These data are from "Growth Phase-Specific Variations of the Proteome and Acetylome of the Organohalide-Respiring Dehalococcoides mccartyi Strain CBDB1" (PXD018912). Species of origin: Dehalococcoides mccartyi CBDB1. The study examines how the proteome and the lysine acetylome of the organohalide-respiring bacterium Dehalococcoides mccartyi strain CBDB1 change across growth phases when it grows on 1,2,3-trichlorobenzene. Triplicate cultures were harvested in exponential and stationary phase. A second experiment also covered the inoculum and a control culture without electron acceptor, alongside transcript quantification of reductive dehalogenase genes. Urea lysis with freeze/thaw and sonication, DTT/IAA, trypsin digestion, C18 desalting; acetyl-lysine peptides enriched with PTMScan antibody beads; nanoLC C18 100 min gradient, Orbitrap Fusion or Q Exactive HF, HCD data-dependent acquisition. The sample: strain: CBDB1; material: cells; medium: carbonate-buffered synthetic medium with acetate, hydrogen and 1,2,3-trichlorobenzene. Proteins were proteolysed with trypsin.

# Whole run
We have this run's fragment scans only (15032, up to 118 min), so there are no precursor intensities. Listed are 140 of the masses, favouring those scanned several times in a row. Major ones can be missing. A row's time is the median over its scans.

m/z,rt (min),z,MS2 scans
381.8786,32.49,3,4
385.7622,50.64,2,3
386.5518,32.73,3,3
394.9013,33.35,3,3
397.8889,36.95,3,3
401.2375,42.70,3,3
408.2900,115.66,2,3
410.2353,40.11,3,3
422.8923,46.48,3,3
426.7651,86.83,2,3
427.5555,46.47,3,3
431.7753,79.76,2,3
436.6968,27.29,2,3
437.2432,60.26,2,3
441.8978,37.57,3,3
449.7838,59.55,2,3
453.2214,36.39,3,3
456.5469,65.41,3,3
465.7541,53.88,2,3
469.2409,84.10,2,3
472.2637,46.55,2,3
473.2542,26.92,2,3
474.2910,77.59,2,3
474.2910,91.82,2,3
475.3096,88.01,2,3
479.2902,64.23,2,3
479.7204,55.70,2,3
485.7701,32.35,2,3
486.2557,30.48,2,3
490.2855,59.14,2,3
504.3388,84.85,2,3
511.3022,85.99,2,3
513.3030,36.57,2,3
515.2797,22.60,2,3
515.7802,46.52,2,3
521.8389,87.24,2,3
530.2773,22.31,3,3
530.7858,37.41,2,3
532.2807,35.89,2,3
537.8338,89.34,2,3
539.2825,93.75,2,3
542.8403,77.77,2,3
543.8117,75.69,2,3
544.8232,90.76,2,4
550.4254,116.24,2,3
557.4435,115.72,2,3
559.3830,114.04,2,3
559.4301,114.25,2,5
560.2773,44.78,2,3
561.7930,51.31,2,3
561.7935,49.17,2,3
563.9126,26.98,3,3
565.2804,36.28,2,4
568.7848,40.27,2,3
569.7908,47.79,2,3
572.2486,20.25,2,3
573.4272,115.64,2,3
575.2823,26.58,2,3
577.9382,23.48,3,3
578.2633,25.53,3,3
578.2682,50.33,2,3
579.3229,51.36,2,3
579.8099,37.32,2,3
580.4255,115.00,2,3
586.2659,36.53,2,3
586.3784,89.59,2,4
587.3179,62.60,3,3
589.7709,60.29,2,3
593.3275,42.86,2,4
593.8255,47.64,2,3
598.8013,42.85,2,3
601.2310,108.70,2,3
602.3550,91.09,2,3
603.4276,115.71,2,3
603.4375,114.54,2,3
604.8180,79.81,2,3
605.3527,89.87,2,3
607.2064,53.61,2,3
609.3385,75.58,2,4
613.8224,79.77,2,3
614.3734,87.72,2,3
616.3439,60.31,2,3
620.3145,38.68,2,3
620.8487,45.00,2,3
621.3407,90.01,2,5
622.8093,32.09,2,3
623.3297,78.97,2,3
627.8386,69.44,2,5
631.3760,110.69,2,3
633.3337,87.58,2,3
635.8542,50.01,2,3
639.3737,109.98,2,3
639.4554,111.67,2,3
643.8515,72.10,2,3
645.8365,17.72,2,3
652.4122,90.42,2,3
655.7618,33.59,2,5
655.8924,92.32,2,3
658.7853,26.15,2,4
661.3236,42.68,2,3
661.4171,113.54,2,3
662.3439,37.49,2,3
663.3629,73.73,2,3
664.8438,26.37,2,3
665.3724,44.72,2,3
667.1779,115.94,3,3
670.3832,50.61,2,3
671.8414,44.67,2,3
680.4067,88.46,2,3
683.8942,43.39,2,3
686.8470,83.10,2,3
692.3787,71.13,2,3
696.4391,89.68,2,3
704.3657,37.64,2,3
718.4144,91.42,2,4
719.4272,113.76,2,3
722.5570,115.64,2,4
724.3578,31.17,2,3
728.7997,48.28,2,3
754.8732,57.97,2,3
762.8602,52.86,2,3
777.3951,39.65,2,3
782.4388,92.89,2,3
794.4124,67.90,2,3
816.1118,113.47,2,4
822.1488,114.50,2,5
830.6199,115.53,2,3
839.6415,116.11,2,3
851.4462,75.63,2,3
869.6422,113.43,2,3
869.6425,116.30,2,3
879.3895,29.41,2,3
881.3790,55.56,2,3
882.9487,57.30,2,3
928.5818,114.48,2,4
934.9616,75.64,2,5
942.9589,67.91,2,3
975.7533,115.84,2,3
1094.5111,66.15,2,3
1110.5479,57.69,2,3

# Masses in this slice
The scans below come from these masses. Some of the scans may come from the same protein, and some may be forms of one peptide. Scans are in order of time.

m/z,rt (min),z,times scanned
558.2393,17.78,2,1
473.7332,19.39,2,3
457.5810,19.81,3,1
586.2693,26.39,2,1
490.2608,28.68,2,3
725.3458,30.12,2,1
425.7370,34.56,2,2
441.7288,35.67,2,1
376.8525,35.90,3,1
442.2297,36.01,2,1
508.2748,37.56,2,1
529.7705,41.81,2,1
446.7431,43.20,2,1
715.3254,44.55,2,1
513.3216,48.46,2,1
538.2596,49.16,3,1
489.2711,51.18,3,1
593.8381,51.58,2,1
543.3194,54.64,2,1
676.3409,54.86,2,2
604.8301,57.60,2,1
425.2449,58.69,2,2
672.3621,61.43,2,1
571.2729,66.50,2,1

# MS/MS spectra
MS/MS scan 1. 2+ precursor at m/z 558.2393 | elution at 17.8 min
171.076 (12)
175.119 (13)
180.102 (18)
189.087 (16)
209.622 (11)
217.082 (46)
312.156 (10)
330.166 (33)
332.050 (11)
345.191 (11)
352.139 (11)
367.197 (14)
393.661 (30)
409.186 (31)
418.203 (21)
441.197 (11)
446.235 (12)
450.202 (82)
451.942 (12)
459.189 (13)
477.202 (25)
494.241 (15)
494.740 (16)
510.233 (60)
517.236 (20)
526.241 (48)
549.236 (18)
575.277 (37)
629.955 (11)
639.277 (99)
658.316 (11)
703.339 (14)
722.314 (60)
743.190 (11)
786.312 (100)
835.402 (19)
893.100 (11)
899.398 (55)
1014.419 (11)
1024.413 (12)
Suggested sequence: TDLM[+15.9949]ETSM[+15.9949]R
Estimated probability: 0.99
From: Aminopeptidase protein (cbdbA861, A0A916KMF8)
Fragment annotation: y_1 at 175.119, a_2 at 189.087, b_2 at 217.082, b_3-H2O at 312.156, b_3 at 330.166, y_3-CH4SO at 345.191, y_6^2+ at 393.661, y_3 at 409.186, y_7-CH4SO^2+ at 418.203, y_7-H2O^2+ at 441.197, y_4-CH4SO at 446.235, y_7^2+ at 450.202, b_4-H2O at 459.189, b_4 at 477.202, y_4 at 510.233, parent-CH4SO^2+ at 526.241, parent-H2O^2+ at 549.236, y_5-CH4SO at 575.277, y_5 at 639.277, y_6-CH4SO at 722.314, y_6 at 786.312, y_7-CH4SO at 835.402, y_7 at 899.398, y_8 at 1014.419

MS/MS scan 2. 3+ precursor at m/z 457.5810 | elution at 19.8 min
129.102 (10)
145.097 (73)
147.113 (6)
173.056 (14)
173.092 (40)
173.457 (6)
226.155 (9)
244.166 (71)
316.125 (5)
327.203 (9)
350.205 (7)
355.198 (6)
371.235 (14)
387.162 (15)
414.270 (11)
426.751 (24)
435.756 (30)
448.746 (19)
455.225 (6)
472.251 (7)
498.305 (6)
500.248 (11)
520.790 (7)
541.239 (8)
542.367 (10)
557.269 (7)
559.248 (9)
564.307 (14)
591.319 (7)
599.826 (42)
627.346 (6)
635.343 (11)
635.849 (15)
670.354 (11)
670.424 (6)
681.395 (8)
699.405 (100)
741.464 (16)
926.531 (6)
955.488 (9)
Suggested sequence: TAASNNIPTKEPK
Estimated probability: 0.99
From: DNA polymerase III subunit gamma/tau (dnaX, A0A916KM27)
Fragment annotation: y_1-H2O at 129.102, a_2 at 145.097, y_1 at 147.113, b_2 at 173.092, y_2-H2O at 226.155, y_2 at 244.166, internal SNN at 316.125, internal PTK at 327.203, y_6^2+ at 350.205, y_3-H2O at 355.198, internal ASNN at 387.162, y_9^2+ at 520.790, b_6-H2O at 541.239, b_6 at 559.248, y_10^2+ at 564.307, y_11^2+ at 599.826, y_12^2+ at 635.343, y_12^2+ isotope at 635.849, y_6-H2O at 681.395, y_6 at 699.405, y_8 at 926.531

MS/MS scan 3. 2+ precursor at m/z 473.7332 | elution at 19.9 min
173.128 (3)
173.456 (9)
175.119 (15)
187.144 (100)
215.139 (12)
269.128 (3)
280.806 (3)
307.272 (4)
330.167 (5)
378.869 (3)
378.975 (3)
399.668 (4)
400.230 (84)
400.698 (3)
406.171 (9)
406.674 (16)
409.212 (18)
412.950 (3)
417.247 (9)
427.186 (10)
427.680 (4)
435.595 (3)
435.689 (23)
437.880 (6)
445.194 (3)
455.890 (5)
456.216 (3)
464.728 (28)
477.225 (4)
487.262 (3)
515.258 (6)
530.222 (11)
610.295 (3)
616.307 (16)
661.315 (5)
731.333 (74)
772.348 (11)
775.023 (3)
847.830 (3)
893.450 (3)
Suggested sequence: TLDTDPGAR at M+1
Estimated probability: 0.90
From: Aminopeptidase protein (cbdbA861, A0A916KMF8)
Fragment annotation: y_1 at 175.119, a_2 at 187.144, b_2 at 215.139, b_3 at 330.167, y_4 at 400.230, internal LDTD at 445.194, parent-NH3^2+ at 464.728, y_5 at 515.258, y_6 at 616.307, y_7 at 731.333

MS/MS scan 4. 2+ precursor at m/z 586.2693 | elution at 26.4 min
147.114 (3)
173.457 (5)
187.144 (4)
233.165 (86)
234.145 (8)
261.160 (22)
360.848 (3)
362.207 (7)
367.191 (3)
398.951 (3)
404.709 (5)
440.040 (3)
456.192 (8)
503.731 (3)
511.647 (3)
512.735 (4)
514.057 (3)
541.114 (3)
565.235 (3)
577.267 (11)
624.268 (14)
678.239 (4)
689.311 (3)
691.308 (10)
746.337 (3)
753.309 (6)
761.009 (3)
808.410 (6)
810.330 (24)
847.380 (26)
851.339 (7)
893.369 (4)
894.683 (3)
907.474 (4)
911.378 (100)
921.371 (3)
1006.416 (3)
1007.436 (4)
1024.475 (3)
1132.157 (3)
Suggested sequence: FITGEGM[+15.9949]ADSK
Estimated probability: 0.99
From: Conserved domain protein (cbdbA1648, A0A916KNN8)
Fragment annotation: y_1 at 147.114, a_2 at 233.165, y_2 at 234.145, b_2 at 261.160, b_3 at 362.207, y_9^2+ at 456.192, y_10-H2O^2+ at 503.731, y_10^2+ at 512.735, parent-H2O^2+ at 577.267, y_6 at 624.268, y_7-CH4SO at 689.311, y_8-CH4SO at 746.337, y_7 at 753.309, y_8 at 810.330, y_9-CH4SO at 847.380, y_9-H2O at 893.369, y_9 at 911.378, y_10-NH3 at 1007.436

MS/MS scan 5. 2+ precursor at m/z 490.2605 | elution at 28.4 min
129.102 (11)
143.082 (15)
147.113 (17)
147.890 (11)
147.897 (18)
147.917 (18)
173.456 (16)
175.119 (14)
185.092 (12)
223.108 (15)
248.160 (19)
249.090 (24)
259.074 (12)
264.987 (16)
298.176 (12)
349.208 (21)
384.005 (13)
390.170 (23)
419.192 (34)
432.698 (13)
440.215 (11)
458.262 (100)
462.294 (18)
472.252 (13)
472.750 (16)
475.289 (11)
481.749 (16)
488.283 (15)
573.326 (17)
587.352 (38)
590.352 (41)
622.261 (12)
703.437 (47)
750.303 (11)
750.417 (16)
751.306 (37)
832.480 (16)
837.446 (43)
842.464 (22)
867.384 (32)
Suggested sequence: M[+15.9949]EIQITTK
Estimated probability: 0.99
From: Ribosomal subunit interface protein (cbdbA1426, A0A916P5I9)
Fragment annotation: y_1-H2O at 129.102, y_1 at 147.113, y_2 at 248.160, a_2 at 249.090, b_2-H2O at 259.074, y_3 at 349.208, b_3 at 390.170, parent-CH4SO^2+ at 458.262, y_4 at 462.294, parent-NH3^2+ at 481.749, y_5-NH3 at 573.326, y_5 at 590.352, y_6 at 703.437, y_7 at 832.480

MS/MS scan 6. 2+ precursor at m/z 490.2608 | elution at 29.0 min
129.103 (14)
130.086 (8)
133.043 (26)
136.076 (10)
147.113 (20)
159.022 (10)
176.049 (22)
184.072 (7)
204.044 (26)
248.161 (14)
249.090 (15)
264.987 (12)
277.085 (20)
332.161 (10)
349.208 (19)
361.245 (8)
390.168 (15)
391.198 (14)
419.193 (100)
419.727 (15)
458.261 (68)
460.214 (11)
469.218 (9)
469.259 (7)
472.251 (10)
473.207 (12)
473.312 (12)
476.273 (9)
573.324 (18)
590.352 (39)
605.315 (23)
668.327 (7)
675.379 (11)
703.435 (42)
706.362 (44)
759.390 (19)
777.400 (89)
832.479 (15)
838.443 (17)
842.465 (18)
Same precursor as scan 5. Shared peaks include that scan's b_3, y_1, y_2, y_3, y_5, y_6 and y_7.
Suggested sequence: M[+15.9949]EIQITTK
Estimated probability: 0.99
From: Ribosomal subunit interface protein (cbdbA1426, A0A916P5I9)
Fragment annotation: y_1-H2O at 129.103, y_1-NH3 at 130.086, y_1 at 147.113, y_2 at 248.161, a_2 at 249.090, b_2 at 277.085, y_3 at 349.208, b_3 at 390.168, parent-CH4SO^2+ at 458.261, y_5-NH3 at 573.324, y_5 at 590.352, y_6 at 703.435, y_7 at 832.479

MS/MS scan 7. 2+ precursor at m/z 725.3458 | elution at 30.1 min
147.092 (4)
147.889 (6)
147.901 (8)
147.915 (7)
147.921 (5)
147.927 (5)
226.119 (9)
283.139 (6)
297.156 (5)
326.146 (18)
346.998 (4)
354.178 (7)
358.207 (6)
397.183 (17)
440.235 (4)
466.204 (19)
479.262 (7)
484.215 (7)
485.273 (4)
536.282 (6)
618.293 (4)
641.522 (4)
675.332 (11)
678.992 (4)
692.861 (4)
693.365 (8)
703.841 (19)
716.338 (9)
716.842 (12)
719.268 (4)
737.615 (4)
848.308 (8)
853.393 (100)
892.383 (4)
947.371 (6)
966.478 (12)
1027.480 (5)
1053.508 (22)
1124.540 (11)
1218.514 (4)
Suggested sequence: [+43.0058]-GPQASIPNSDHQR
Estimated probability: 0.90
From: RING-type E3 ubiquitin transferase (cbdbA126, A0A916KLH6)
Fragment annotation: internal PQ at 226.119, internal PQA at 297.156, b_3 at 326.146, b_4 at 397.183, y_3 at 440.235, b_5-H2O at 466.204, b_5 at 484.215, y_11-NH3^2+ at 618.293, y_12^2+ at 675.332, parent-H2O^2+ at 716.338, parent-H2O^2+ isotope at 716.842, y_7 at 853.393, y_8 at 966.478, y_9 at 1053.508, y_10 at 1124.540

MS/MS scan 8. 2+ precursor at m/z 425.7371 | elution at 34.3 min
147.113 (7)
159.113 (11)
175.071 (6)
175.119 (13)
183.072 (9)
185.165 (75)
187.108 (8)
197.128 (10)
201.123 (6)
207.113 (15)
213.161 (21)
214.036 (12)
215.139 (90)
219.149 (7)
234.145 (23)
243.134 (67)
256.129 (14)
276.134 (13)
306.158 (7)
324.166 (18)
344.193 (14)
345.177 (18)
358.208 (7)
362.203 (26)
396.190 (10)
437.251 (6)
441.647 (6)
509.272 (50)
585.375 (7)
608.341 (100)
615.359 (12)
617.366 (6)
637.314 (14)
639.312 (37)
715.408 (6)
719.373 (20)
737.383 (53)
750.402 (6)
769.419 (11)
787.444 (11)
Suggested sequence: LEVFQSK
Estimated probability: 0.98
From: Translin family protein (cbdbA759, A0A916KME7)
Fragment annotation: y_1 at 147.113, a_2 at 215.139, y_2 at 234.145, b_2 at 243.134, internal FQ at 276.134, y_3-H2O at 344.193, y_3-NH3 at 345.177, y_3 at 362.203, y_4 at 509.272, y_5 at 608.341, y_6-H2O at 719.373, y_6 at 737.383

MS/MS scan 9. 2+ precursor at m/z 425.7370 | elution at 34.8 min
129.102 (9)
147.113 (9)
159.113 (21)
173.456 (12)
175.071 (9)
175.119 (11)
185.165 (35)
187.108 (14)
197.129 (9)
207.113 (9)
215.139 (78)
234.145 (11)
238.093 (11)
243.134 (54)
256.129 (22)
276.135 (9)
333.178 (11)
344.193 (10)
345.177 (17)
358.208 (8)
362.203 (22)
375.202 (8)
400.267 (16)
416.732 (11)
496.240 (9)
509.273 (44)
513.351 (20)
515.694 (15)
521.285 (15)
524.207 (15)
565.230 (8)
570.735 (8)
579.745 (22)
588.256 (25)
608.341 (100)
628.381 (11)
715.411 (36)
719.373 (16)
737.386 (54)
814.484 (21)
The same precursor as scan 8. Recurring here: scan 8's b_2, y_1, y_2, y_3, y_4, y_5 and y_6.
Suggested sequence: LEVFQSK
Estimated probability: 0.99
From: Translin family protein (cbdbA759, A0A916KME7)
Fragment annotation: y_1-H2O at 129.102, y_1 at 147.113, a_2 at 215.139, y_2 at 234.145, b_2 at 243.134, internal FQ at 276.135, y_3-H2O at 344.193, y_3-NH3 at 345.177, y_3 at 362.203, internal VFQ at 375.202, parent-H2O^2+ at 416.732, y_4 at 509.273, y_5 at 608.341, y_6-H2O at 719.373, y_6 at 737.386

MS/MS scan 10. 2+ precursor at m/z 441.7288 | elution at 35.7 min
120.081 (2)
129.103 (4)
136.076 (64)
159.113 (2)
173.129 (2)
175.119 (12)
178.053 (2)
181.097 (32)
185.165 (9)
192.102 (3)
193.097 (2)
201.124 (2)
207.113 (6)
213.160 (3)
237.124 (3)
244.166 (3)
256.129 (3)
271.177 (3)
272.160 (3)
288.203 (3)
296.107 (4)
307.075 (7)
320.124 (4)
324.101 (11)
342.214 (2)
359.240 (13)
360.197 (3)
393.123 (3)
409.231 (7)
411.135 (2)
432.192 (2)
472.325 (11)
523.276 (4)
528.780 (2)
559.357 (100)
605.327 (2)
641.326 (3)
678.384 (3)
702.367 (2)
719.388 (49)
Suggested sequence: YC[+57.0215]SLAIR
Estimated probability: 0.99
From: Translin family protein (cbdbA759, A0A916KME7)
Fragment annotation: imm Y at 136.076, internal SL-CO at 173.129, y_1 at 175.119, internal SL at 201.124, y_2-NH3 at 271.177, internal SLA at 272.160, y_2 at 288.203, a_2 at 296.107, b_2 at 324.101, y_3-NH3 at 342.214, y_3 at 359.240, y_6^2+ at 360.197, b_3-H2O at 393.123, b_3 at 411.135, internal C[+57.0215]SLA at 432.192, y_4 at 472.325, y_5 at 559.357, y_6-NH3 at 702.367, y_6 at 719.388

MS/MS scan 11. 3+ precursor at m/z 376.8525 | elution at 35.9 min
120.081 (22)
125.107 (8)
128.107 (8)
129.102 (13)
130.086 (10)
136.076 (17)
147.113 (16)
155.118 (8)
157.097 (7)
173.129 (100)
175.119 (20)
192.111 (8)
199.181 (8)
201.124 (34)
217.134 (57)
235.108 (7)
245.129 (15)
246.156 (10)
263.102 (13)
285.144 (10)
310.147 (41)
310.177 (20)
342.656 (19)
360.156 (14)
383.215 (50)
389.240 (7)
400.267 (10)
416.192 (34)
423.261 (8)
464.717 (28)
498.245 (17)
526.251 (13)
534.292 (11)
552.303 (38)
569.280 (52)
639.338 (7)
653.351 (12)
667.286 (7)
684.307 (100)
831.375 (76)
Suggested sequence: LSPFDADHAR
Estimated probability: 0.99
From: Peptide chain release factor 2 (prfB, A0A916KM19)
Fragment annotation: imm F at 120.081, a_2 at 173.129, y_1 at 175.119, y_3^2+ at 192.111, b_2 at 201.124, internal PF-CO at 217.134, internal FD-CO at 235.108, internal PF at 245.129, y_2 at 246.156, internal FD at 263.102, y_5^2+ at 285.144, y_8^3+ at 310.147, y_6^2+ at 342.656, internal PFD at 360.156, y_3 at 383.215, y_7^2+ at 416.192, y_8^2+ at 464.717, y_4 at 498.245, y_5 at 569.280, y_6-NH3 at 667.286, y_6 at 684.307, y_7 at 831.375

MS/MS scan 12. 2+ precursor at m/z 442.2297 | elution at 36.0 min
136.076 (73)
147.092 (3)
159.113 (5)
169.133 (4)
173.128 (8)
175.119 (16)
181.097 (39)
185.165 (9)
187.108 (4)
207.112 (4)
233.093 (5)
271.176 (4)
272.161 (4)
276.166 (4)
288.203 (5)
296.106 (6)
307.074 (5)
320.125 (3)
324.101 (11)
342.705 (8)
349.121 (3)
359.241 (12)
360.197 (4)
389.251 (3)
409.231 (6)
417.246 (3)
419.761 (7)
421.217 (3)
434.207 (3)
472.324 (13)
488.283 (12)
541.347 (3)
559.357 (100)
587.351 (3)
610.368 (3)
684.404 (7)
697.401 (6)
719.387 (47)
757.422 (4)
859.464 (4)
Suggested sequence: YC[+57.0215]SLAIR at M+1
Estimated probability: 0.99
From: Translin family protein (cbdbA759, A0A916KME7)
Fragment annotation: imm Y at 136.076, y_1 at 175.119, y_2-NH3 at 271.176, internal SLA at 272.161, y_2 at 288.203, a_2 at 296.106, b_2 at 324.101, y_3 at 359.241, y_6^2+ at 360.197, y_4 at 472.324, y_5-H2O at 541.347, y_5 at 559.357, y_6 at 719.387

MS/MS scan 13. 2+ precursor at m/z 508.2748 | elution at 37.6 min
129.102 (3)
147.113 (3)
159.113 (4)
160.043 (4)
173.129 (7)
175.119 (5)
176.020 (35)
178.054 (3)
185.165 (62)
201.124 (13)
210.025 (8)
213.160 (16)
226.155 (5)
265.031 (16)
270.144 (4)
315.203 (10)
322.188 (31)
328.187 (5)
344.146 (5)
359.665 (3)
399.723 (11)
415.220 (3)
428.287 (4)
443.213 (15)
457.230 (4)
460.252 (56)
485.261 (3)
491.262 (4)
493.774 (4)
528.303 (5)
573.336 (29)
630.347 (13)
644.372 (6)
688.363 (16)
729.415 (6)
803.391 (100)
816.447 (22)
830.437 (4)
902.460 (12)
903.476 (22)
Suggested sequence: LVDDIPTSR
Estimated probability: 0.99
From: RING-type E3 ubiquitin transferase (cbdbA126, A0A916KLH6)
Fragment annotation: y_1 at 175.119, a_2 at 185.165, b_2 at 213.160, b_3 at 328.187, internal DDI at 344.146, a_4 at 415.220, b_4 at 443.213, y_4 at 460.252, y_5 at 573.336, y_6 at 688.363, y_7 at 803.391, y_8 at 902.460

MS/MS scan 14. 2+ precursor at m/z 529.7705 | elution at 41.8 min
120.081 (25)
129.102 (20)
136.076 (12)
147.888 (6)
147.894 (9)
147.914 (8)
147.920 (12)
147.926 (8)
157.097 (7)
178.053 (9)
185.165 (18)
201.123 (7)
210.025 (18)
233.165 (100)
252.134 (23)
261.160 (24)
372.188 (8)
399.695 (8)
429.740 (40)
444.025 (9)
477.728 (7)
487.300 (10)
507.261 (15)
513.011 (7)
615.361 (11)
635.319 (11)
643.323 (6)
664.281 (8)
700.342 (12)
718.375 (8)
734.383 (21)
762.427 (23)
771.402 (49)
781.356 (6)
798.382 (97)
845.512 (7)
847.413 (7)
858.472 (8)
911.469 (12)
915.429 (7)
Suggested sequence: FIYQM[+15.9949]NKV
Estimated probability: 0.80
From: Type III pantothenate kinase (coaX, Q3ZZH1), if the peptide is right
Fragment annotation: imm F at 120.081, imm Y at 136.076, a_2 at 233.165, b_2 at 261.160, y_6^2+ at 399.695, y_4 at 507.261, y_5 at 635.319, y_6-CH4SO at 734.383, y_6-NH3 at 781.356, y_6 at 798.382, y_7 at 911.469

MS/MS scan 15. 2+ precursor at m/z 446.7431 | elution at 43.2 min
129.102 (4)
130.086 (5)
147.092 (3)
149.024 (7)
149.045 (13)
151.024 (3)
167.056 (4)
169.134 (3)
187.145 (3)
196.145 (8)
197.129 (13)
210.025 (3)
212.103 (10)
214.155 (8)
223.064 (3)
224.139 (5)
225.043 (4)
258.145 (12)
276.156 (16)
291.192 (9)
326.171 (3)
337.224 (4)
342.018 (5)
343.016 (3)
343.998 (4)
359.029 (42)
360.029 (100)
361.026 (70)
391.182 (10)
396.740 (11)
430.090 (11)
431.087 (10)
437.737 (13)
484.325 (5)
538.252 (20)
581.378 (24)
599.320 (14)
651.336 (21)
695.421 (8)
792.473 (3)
Suggested sequence: QILFDEK
Estimated probability: 0.99
From: Aminopeptidase protein (cbdbA861, A0A916KMF8)
Fragment annotation: y_1-H2O at 129.102, y_1-NH3 at 130.086, a_2 at 214.155, b_2-H2O at 224.139, y_2-H2O at 258.145, y_2 at 276.156, y_5^2+ at 326.171, b_3-H2O at 337.224, y_3 at 391.182, parent-H2O^2+ at 437.737, y_4 at 538.252, b_5-H2O at 599.320, y_5 at 651.336

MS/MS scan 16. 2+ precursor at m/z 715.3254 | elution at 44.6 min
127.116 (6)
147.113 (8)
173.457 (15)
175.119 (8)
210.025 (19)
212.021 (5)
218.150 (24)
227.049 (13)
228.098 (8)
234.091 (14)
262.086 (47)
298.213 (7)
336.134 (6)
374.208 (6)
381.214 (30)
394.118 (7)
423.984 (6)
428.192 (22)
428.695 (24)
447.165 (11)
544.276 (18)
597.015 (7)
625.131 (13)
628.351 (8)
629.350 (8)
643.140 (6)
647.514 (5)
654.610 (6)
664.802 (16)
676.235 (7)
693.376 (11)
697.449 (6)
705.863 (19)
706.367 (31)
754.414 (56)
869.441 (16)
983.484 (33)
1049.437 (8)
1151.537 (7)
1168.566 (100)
Suggested sequence: TC[+57.0215]GQNDPLYYAK
Estimated probability: 0.99
From: RING-type E3 ubiquitin transferase (cbdbA126, A0A916KLH6)
Fragment annotation: y_1 at 147.113, y_2 at 218.150, a_2 at 234.091, b_2 at 262.086, internal PLY at 374.208, y_3 at 381.214, b_4 at 447.165, y_4 at 544.276, y_11^2+ at 664.802, b_6 at 676.235, y_6 at 754.414, y_7 at 869.441, y_8 at 983.484, b_9 at 1049.437, y_10-NH3 at 1151.537, y_10 at 1168.566

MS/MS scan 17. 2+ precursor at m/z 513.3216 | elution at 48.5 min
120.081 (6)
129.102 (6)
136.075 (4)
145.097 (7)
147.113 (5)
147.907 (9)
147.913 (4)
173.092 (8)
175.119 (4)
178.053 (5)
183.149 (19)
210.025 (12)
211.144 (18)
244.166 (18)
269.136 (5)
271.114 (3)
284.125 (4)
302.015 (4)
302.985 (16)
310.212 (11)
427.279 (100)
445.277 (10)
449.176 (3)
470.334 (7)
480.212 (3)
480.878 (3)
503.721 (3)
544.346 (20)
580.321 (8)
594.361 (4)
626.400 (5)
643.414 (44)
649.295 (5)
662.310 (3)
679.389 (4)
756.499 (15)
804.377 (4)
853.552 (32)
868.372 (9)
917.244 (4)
Suggested sequence: ATPLVVGAGIK
Estimated probability: 0.99
From: Type III pantothenate kinase (coaX, Q3ZZH1)
Fragment annotation: y_1-H2O at 129.102, a_2 at 145.097, y_1 at 147.113, b_2 at 173.092, internal PL-CO at 183.149, internal PL at 211.144, internal PLV at 310.212, y_9^2+ at 427.279, y_5 at 445.277, y_6 at 544.346, y_7 at 643.414, y_8 at 756.499, y_9 at 853.552

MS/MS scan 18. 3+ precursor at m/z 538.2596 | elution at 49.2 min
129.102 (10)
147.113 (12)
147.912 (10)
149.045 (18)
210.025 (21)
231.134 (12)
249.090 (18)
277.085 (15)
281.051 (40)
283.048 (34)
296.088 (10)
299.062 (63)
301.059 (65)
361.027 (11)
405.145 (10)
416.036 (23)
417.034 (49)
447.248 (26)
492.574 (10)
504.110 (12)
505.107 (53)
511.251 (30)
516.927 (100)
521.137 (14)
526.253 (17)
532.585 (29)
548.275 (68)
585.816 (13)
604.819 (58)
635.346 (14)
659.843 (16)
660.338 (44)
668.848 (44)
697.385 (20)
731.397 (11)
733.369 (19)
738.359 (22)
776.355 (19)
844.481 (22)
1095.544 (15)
Suggested sequence: M[+15.9949]EQISDSIRENFK
Estimated probability: 0.95
From: Translin family protein (cbdbA759, A0A916KME7)
Fragment annotation: y_1-H2O at 129.102, y_1 at 147.113, a_2 at 249.090, b_2 at 277.085, b_3 at 405.145, y_7^2+ at 447.248, parent-CH4SO^3+ at 516.927, parent-NH3^3+ at 532.585, y_9^2+ at 548.275, y_10^2+ at 604.819, y_11-H2O^2+ at 659.843, y_11-NH3^2+ at 660.338, y_11^2+ at 668.848, y_12^2+ at 733.369, y_9 at 1095.544

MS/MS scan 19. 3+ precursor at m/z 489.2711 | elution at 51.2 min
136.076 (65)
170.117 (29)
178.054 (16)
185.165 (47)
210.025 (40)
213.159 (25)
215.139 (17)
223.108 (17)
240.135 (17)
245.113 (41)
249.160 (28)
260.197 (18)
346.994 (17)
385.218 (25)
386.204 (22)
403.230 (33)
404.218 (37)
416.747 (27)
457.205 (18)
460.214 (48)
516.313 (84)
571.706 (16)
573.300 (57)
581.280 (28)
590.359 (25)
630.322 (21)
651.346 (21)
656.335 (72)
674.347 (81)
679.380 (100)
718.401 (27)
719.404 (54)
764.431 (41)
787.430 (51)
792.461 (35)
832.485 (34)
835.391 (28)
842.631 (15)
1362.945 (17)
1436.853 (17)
Suggested sequence: TRSDLTLYIQQK
Estimated probability: 0.98
From: Translin family protein (cbdbA759, A0A916KME7)
Fragment annotation: imm Y at 136.076, internal LT at 215.139, b_7-H2O^2+ at 385.218, y_3-NH3 at 386.204, y_3 at 403.230, b_4 at 460.214, y_4 at 516.313, b_5 at 573.300, b_11-H2O^2+ at 651.346, b_6-H2O at 656.335, b_6 at 674.347, y_5 at 679.380, b_7 at 787.430, y_6 at 792.461

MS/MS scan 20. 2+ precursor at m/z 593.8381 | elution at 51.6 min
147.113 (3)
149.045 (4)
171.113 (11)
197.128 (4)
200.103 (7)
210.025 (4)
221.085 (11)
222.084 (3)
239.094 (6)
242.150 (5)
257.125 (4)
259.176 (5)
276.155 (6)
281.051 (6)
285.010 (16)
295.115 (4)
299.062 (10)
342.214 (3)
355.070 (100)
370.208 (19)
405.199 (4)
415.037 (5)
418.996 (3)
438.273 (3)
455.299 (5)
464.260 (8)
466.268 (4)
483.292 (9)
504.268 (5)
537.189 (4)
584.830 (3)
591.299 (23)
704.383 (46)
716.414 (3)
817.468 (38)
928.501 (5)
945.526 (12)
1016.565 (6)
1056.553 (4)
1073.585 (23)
Suggested sequence: LGAQIISVEEK
Estimated probability: 0.99
From: DNA polymerase III subunit gamma/tau (dnaX, A0A916KM27)
Fragment annotation: y_1 at 147.113, b_2 at 171.113, internal AQ at 200.103, b_3 at 242.150, internal GAQ at 257.125, y_2 at 276.155, a_4 at 342.214, b_4 at 370.208, y_3 at 405.199, a_5 at 455.299, y_8-H2O^2+ at 464.260, b_5-NH3 at 466.268, b_5 at 483.292, y_4 at 504.268, parent-H2O^2+ at 584.830, y_5 at 591.299, y_6 at 704.383, y_7 at 817.468, y_8-NH3 at 928.501, y_8 at 945.526, y_9 at 1016.565, y_10-NH3 at 1056.553, y_10 at 1073.585

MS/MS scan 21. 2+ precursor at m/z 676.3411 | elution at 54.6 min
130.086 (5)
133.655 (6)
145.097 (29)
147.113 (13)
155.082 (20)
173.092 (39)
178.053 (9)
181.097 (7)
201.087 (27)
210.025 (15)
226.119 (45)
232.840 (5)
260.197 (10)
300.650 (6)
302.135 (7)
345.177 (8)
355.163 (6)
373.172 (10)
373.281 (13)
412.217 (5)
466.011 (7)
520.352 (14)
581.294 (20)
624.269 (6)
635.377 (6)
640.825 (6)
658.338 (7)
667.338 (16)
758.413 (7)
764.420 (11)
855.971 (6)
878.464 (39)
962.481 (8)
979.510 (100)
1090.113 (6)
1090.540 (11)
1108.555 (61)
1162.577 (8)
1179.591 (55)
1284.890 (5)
Suggested sequence: ATAETNEDFLLK
Estimated probability: 0.99
From: Aminopeptidase protein (cbdbA861, A0A916KMF8)
Fragment annotation: y_1-NH3 at 130.086, a_2 at 145.097, y_1 at 147.113, b_2-H2O at 155.082, b_2 at 173.092, internal AE at 201.087, b_3-H2O at 226.119, y_2 at 260.197, internal TAE at 302.135, a_4 at 345.177, b_4-H2O at 355.163, b_4 at 373.172, y_3 at 373.281, y_4 at 520.352, y_10-H2O^2+ at 581.294, y_5 at 635.377, y_11^2+ at 640.825, parent-H2O^2+ at 667.338, y_6 at 764.420, y_7 at 878.464, y_8-NH3 at 962.481, y_8 at 979.510, y_9-H2O at 1090.540, y_9 at 1108.555, y_10 at 1179.591

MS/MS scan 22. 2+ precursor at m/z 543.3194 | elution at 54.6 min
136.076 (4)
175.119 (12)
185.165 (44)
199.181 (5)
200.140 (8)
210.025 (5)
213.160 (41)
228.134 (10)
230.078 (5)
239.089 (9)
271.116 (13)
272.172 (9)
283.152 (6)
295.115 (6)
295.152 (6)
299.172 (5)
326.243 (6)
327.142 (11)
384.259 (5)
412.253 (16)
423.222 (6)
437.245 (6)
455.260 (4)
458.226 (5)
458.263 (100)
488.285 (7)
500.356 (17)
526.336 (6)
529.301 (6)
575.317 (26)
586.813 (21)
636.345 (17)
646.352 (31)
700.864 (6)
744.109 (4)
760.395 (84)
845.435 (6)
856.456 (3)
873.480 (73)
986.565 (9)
Suggested sequence: VLINASALER
Estimated probability: 0.99
From: RING-type E3 ubiquitin transferase (cbdbA126, A0A916KLH6)
Fragment annotation: y_1 at 175.119, a_2 at 185.165, internal IN-CO at 200.140, b_2 at 213.160, internal IN at 228.134, internal INA at 299.172, b_3 at 326.243, internal LINA at 412.253, y_8^2+ at 437.245, y_4 at 488.285, y_5 at 575.317, y_6 at 646.352, y_7 at 760.395, y_8-NH3 at 856.456, y_8 at 873.480, y_9 at 986.565

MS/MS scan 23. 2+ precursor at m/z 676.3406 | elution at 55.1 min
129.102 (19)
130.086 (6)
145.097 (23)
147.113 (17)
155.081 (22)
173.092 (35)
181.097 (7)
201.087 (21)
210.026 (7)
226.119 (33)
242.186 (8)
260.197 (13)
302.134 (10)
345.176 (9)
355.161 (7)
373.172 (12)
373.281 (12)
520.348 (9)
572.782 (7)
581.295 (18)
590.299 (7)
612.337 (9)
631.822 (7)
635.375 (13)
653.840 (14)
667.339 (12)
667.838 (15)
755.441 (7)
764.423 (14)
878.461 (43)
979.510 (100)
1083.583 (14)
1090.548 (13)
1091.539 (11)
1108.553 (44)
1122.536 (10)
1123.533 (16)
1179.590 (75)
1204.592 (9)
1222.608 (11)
Same precursor as scan 21. Shared peaks include scan 21's y_3, y_4, y_5, y_6, y_7, y_8, y_9 and y_10.
Suggested sequence: ATAETNEDFLLK
Estimated probability: 0.99
From: Aminopeptidase protein (cbdbA861, A0A916KMF8)
Fragment annotation: y_1-H2O at 129.102, y_1-NH3 at 130.086, a_2 at 145.097, y_1 at 147.113, b_2-H2O at 155.081, b_2 at 173.092, internal AE at 201.087, b_3-H2O at 226.119, y_2-H2O at 242.186, y_2 at 260.197, internal TAE at 302.134, a_4 at 345.176, b_4-H2O at 355.161, b_4 at 373.172, y_3 at 373.281, y_4 at 520.348, y_10-H2O^2+ at 581.295, y_10^2+ at 590.299, y_11-H2O^2+ at 631.822, y_5 at 635.375, parent-H2O^2+ at 667.339, parent-H2O^2+ isotope at 667.838, y_6 at 764.423, y_7 at 878.461, y_8 at 979.510, y_9-H2O at 1090.548, y_9 at 1108.553, y_10 at 1179.590

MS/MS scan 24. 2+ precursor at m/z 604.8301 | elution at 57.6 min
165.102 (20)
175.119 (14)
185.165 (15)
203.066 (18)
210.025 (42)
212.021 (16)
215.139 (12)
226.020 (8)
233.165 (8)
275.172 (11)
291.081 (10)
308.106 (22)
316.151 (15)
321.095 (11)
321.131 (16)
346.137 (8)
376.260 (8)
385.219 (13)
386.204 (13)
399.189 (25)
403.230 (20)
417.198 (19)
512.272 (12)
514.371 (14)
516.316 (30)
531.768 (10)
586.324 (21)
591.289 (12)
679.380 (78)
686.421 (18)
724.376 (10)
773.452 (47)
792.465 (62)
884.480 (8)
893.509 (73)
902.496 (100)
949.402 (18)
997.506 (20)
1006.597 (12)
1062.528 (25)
Relative to scan 19, the neutral mass is about 257.15 Da lighter. Shared peaks include that scan's y_3, y_4, y_5 and y_6. Moved by the same mass: scan 19's b_4 to 203.066 (b_2 here), b_5 to 316.151 (b_3 here), b_6 to 417.198 (b_4 here).
Suggested sequence: SDLTLYIQQK
Estimated probability: 0.99
From: Translin family protein (cbdbA759, A0A916KME7)
Fragment annotation: b_2 at 203.066, internal LT at 215.139, y_2 at 275.172, b_3 at 316.151, y_3-H2O at 385.219, y_3-NH3 at 386.204, b_4-H2O at 399.189, y_3 at 403.230, b_4 at 417.198, b_5-H2O at 512.272, y_4 at 516.316, y_5 at 679.380, y_6 at 792.465, y_7 at 893.509, y_8 at 1006.597
Another precursor seems to contribute: FC[+57.0215]ESGDILIR (2+), giving y_1 at 175.119, b_2 at 308.106, y_4 at 514.371, y_6 at 686.421, y_7 at 773.452, y_8 at 902.496, y_9 at 1062.528

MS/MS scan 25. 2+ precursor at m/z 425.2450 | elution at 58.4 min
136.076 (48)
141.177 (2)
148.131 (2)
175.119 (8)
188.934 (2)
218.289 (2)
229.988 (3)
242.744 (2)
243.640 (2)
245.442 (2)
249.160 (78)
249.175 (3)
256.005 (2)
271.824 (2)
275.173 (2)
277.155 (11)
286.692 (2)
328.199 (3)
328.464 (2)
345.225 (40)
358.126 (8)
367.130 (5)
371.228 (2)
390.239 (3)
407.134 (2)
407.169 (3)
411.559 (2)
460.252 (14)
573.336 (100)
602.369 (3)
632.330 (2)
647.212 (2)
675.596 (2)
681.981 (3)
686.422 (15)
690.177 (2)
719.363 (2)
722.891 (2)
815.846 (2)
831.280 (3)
Suggested sequence: YILDGLR
Estimated probability: 0.99
From: Translin family protein (cbdbA759, A0A916KME7)
Fragment annotation: imm Y at 136.076, y_1 at 175.119, a_2 at 249.160, b_2 at 277.155, y_3-NH3 at 328.199, y_3 at 345.225, b_3 at 390.239, y_4 at 460.252, y_5 at 573.336, y_6 at 686.422

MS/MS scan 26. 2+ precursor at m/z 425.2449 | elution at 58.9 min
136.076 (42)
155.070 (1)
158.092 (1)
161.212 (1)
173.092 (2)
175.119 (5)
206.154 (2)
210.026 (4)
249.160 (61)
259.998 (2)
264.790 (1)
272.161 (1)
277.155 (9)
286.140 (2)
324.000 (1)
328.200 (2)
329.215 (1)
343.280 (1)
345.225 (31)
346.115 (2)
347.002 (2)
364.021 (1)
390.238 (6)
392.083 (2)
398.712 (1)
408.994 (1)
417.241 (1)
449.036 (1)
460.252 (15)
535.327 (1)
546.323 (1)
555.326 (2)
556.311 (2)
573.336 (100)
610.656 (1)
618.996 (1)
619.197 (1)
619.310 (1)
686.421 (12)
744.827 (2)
The same precursor as scan 25. The peaks in common include scan 25's b_2, b_3, y_1, y_3, y_4, y_5 and y_6.
Suggested sequence: YILDGLR
Estimated probability: 0.99
From: Translin family protein (cbdbA759, A0A916KME7)
Fragment annotation: imm Y at 136.076, y_1-NH3 at 158.092, y_1 at 175.119, a_2 at 249.160, b_2 at 277.155, internal LDG at 286.140, y_3-NH3 at 328.200, y_3 at 345.225, b_3 at 390.238, y_4 at 460.252, y_5-H2O at 555.326, y_5-NH3 at 556.311, y_5 at 573.336, y_6 at 686.421

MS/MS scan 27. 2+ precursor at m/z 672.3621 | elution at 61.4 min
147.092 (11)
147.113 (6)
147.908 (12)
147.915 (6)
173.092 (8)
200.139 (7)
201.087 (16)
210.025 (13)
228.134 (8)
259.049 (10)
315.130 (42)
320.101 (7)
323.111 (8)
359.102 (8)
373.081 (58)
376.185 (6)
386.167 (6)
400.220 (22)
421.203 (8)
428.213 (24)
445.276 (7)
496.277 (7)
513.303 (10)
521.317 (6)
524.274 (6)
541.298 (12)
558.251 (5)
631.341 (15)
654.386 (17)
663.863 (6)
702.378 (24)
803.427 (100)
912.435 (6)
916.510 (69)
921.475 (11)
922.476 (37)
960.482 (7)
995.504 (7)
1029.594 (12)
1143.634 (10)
Suggested sequence: AENLLTAADQAVK
Estimated probability: 0.99
From: Ribosomal subunit interface protein (cbdbA1426, A0A916P5I9)
Fragment annotation: y_1 at 147.113, a_2 at 173.092, internal NL-CO at 200.139, b_2 at 201.087, internal NL at 228.134, b_3 at 315.130, internal AADQ at 386.167, a_4 at 400.220, b_4 at 428.213, y_4 at 445.276, a_5 at 513.303, b_5-NH3 at 524.274, b_5 at 541.298, y_6 at 631.341, y_7 at 702.378, y_8 at 803.427, y_9 at 916.510, y_10 at 1029.594, y_11 at 1143.634

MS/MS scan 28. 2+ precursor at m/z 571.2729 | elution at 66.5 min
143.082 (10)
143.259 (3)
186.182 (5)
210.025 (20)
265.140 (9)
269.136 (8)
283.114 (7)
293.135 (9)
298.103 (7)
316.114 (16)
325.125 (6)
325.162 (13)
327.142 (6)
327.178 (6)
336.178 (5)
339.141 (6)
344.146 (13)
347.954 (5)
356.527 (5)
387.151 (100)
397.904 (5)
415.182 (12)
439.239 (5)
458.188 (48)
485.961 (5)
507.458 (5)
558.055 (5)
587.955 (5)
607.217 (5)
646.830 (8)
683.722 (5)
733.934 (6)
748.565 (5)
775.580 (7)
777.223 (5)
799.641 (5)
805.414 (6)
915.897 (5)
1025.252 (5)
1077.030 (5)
Suggested sequence: unknown

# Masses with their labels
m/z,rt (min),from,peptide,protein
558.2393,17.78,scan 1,TDLM[+15.9949]ETSM[+15.9949]R,cbdbA861
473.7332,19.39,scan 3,TLDTDPGAR at M+1,cbdbA861
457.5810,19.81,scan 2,TAASNNIPTKEPK,dnaX
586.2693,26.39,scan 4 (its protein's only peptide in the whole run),FITGEGM[+15.9949]ADSK,Conserved domain protein (A0A916KNN8) (rests on one peptide)
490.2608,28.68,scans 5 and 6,M[+15.9949]EIQITTK,Ribosomal subunit interface protein (A0A916P5I9)
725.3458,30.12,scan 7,[+43.0058]-GPQASIPNSDHQR,cbdbA126
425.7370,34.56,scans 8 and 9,LEVFQSK,cbdbA759
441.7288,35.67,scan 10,YC[+57.0215]SLAIR,cbdbA759
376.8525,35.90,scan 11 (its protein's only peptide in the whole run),LSPFDADHAR,prfB (rests on one peptide)
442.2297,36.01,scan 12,YC[+57.0215]SLAIR at M+1,cbdbA759
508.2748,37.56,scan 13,LVDDIPTSR,cbdbA126
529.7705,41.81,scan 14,FIYQM[+15.9949]NKV (uncertain),"coaX, if the peptide is right"
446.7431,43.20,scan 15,QILFDEK,cbdbA861
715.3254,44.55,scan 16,TC[+57.0215]GQNDPLYYAK,cbdbA126
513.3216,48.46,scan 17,ATPLVVGAGIK,coaX
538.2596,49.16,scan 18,M[+15.9949]EQISDSIRENFK,cbdbA759
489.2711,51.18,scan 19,TRSDLTLYIQQK,cbdbA759
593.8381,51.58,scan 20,LGAQIISVEEK,dnaX
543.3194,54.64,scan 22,VLINASALER,cbdbA126
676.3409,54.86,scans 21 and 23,ATAETNEDFLLK,cbdbA861
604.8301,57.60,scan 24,SDLTLYIQQK,cbdbA759
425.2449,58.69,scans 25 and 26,YILDGLR,cbdbA759
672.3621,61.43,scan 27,AENLLTAADQAVK,Ribosomal subunit interface protein (A0A916P5I9)
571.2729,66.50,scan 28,unassigned,-

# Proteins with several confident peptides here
- Scans 1, 3, 15, 21 and 23: 4 peptides of Aminopeptidase protein (cbdbA861, A0A916KMF8). These scans cover residues 119-127, 269-289 and 308-314 of its 369 residues.
- Scans 2 and 20: 2 peptides of DNA polymerase III subunit gamma/tau (dnaX, A0A916KM27). These scans cover residues 391-403 and 560-570 of its 570 residues.
- Scans 5, 6 and 27: 2 peptides of Ribosomal subunit interface protein (cbdbA1426, A0A916P5I9). These scans cover residues 1-8 and 72-84 of its 179 residues.
- Scans 7, 13, 16 and 22: 4 peptides of RING-type E3 ubiquitin transferase (cbdbA126, A0A916KLH6). These scans cover residues 30-38, 143-167 and 416-425 of its 434 residues.
- Scans 8, 9, 10, 12, 18, 19, 24, 25 and 26: 6 peptides of Translin family protein (cbdbA759, A0A916KME7). These scans cover residues 1-13, 32-38, 127-133, 181-192 and 198-204 of its 210 residues.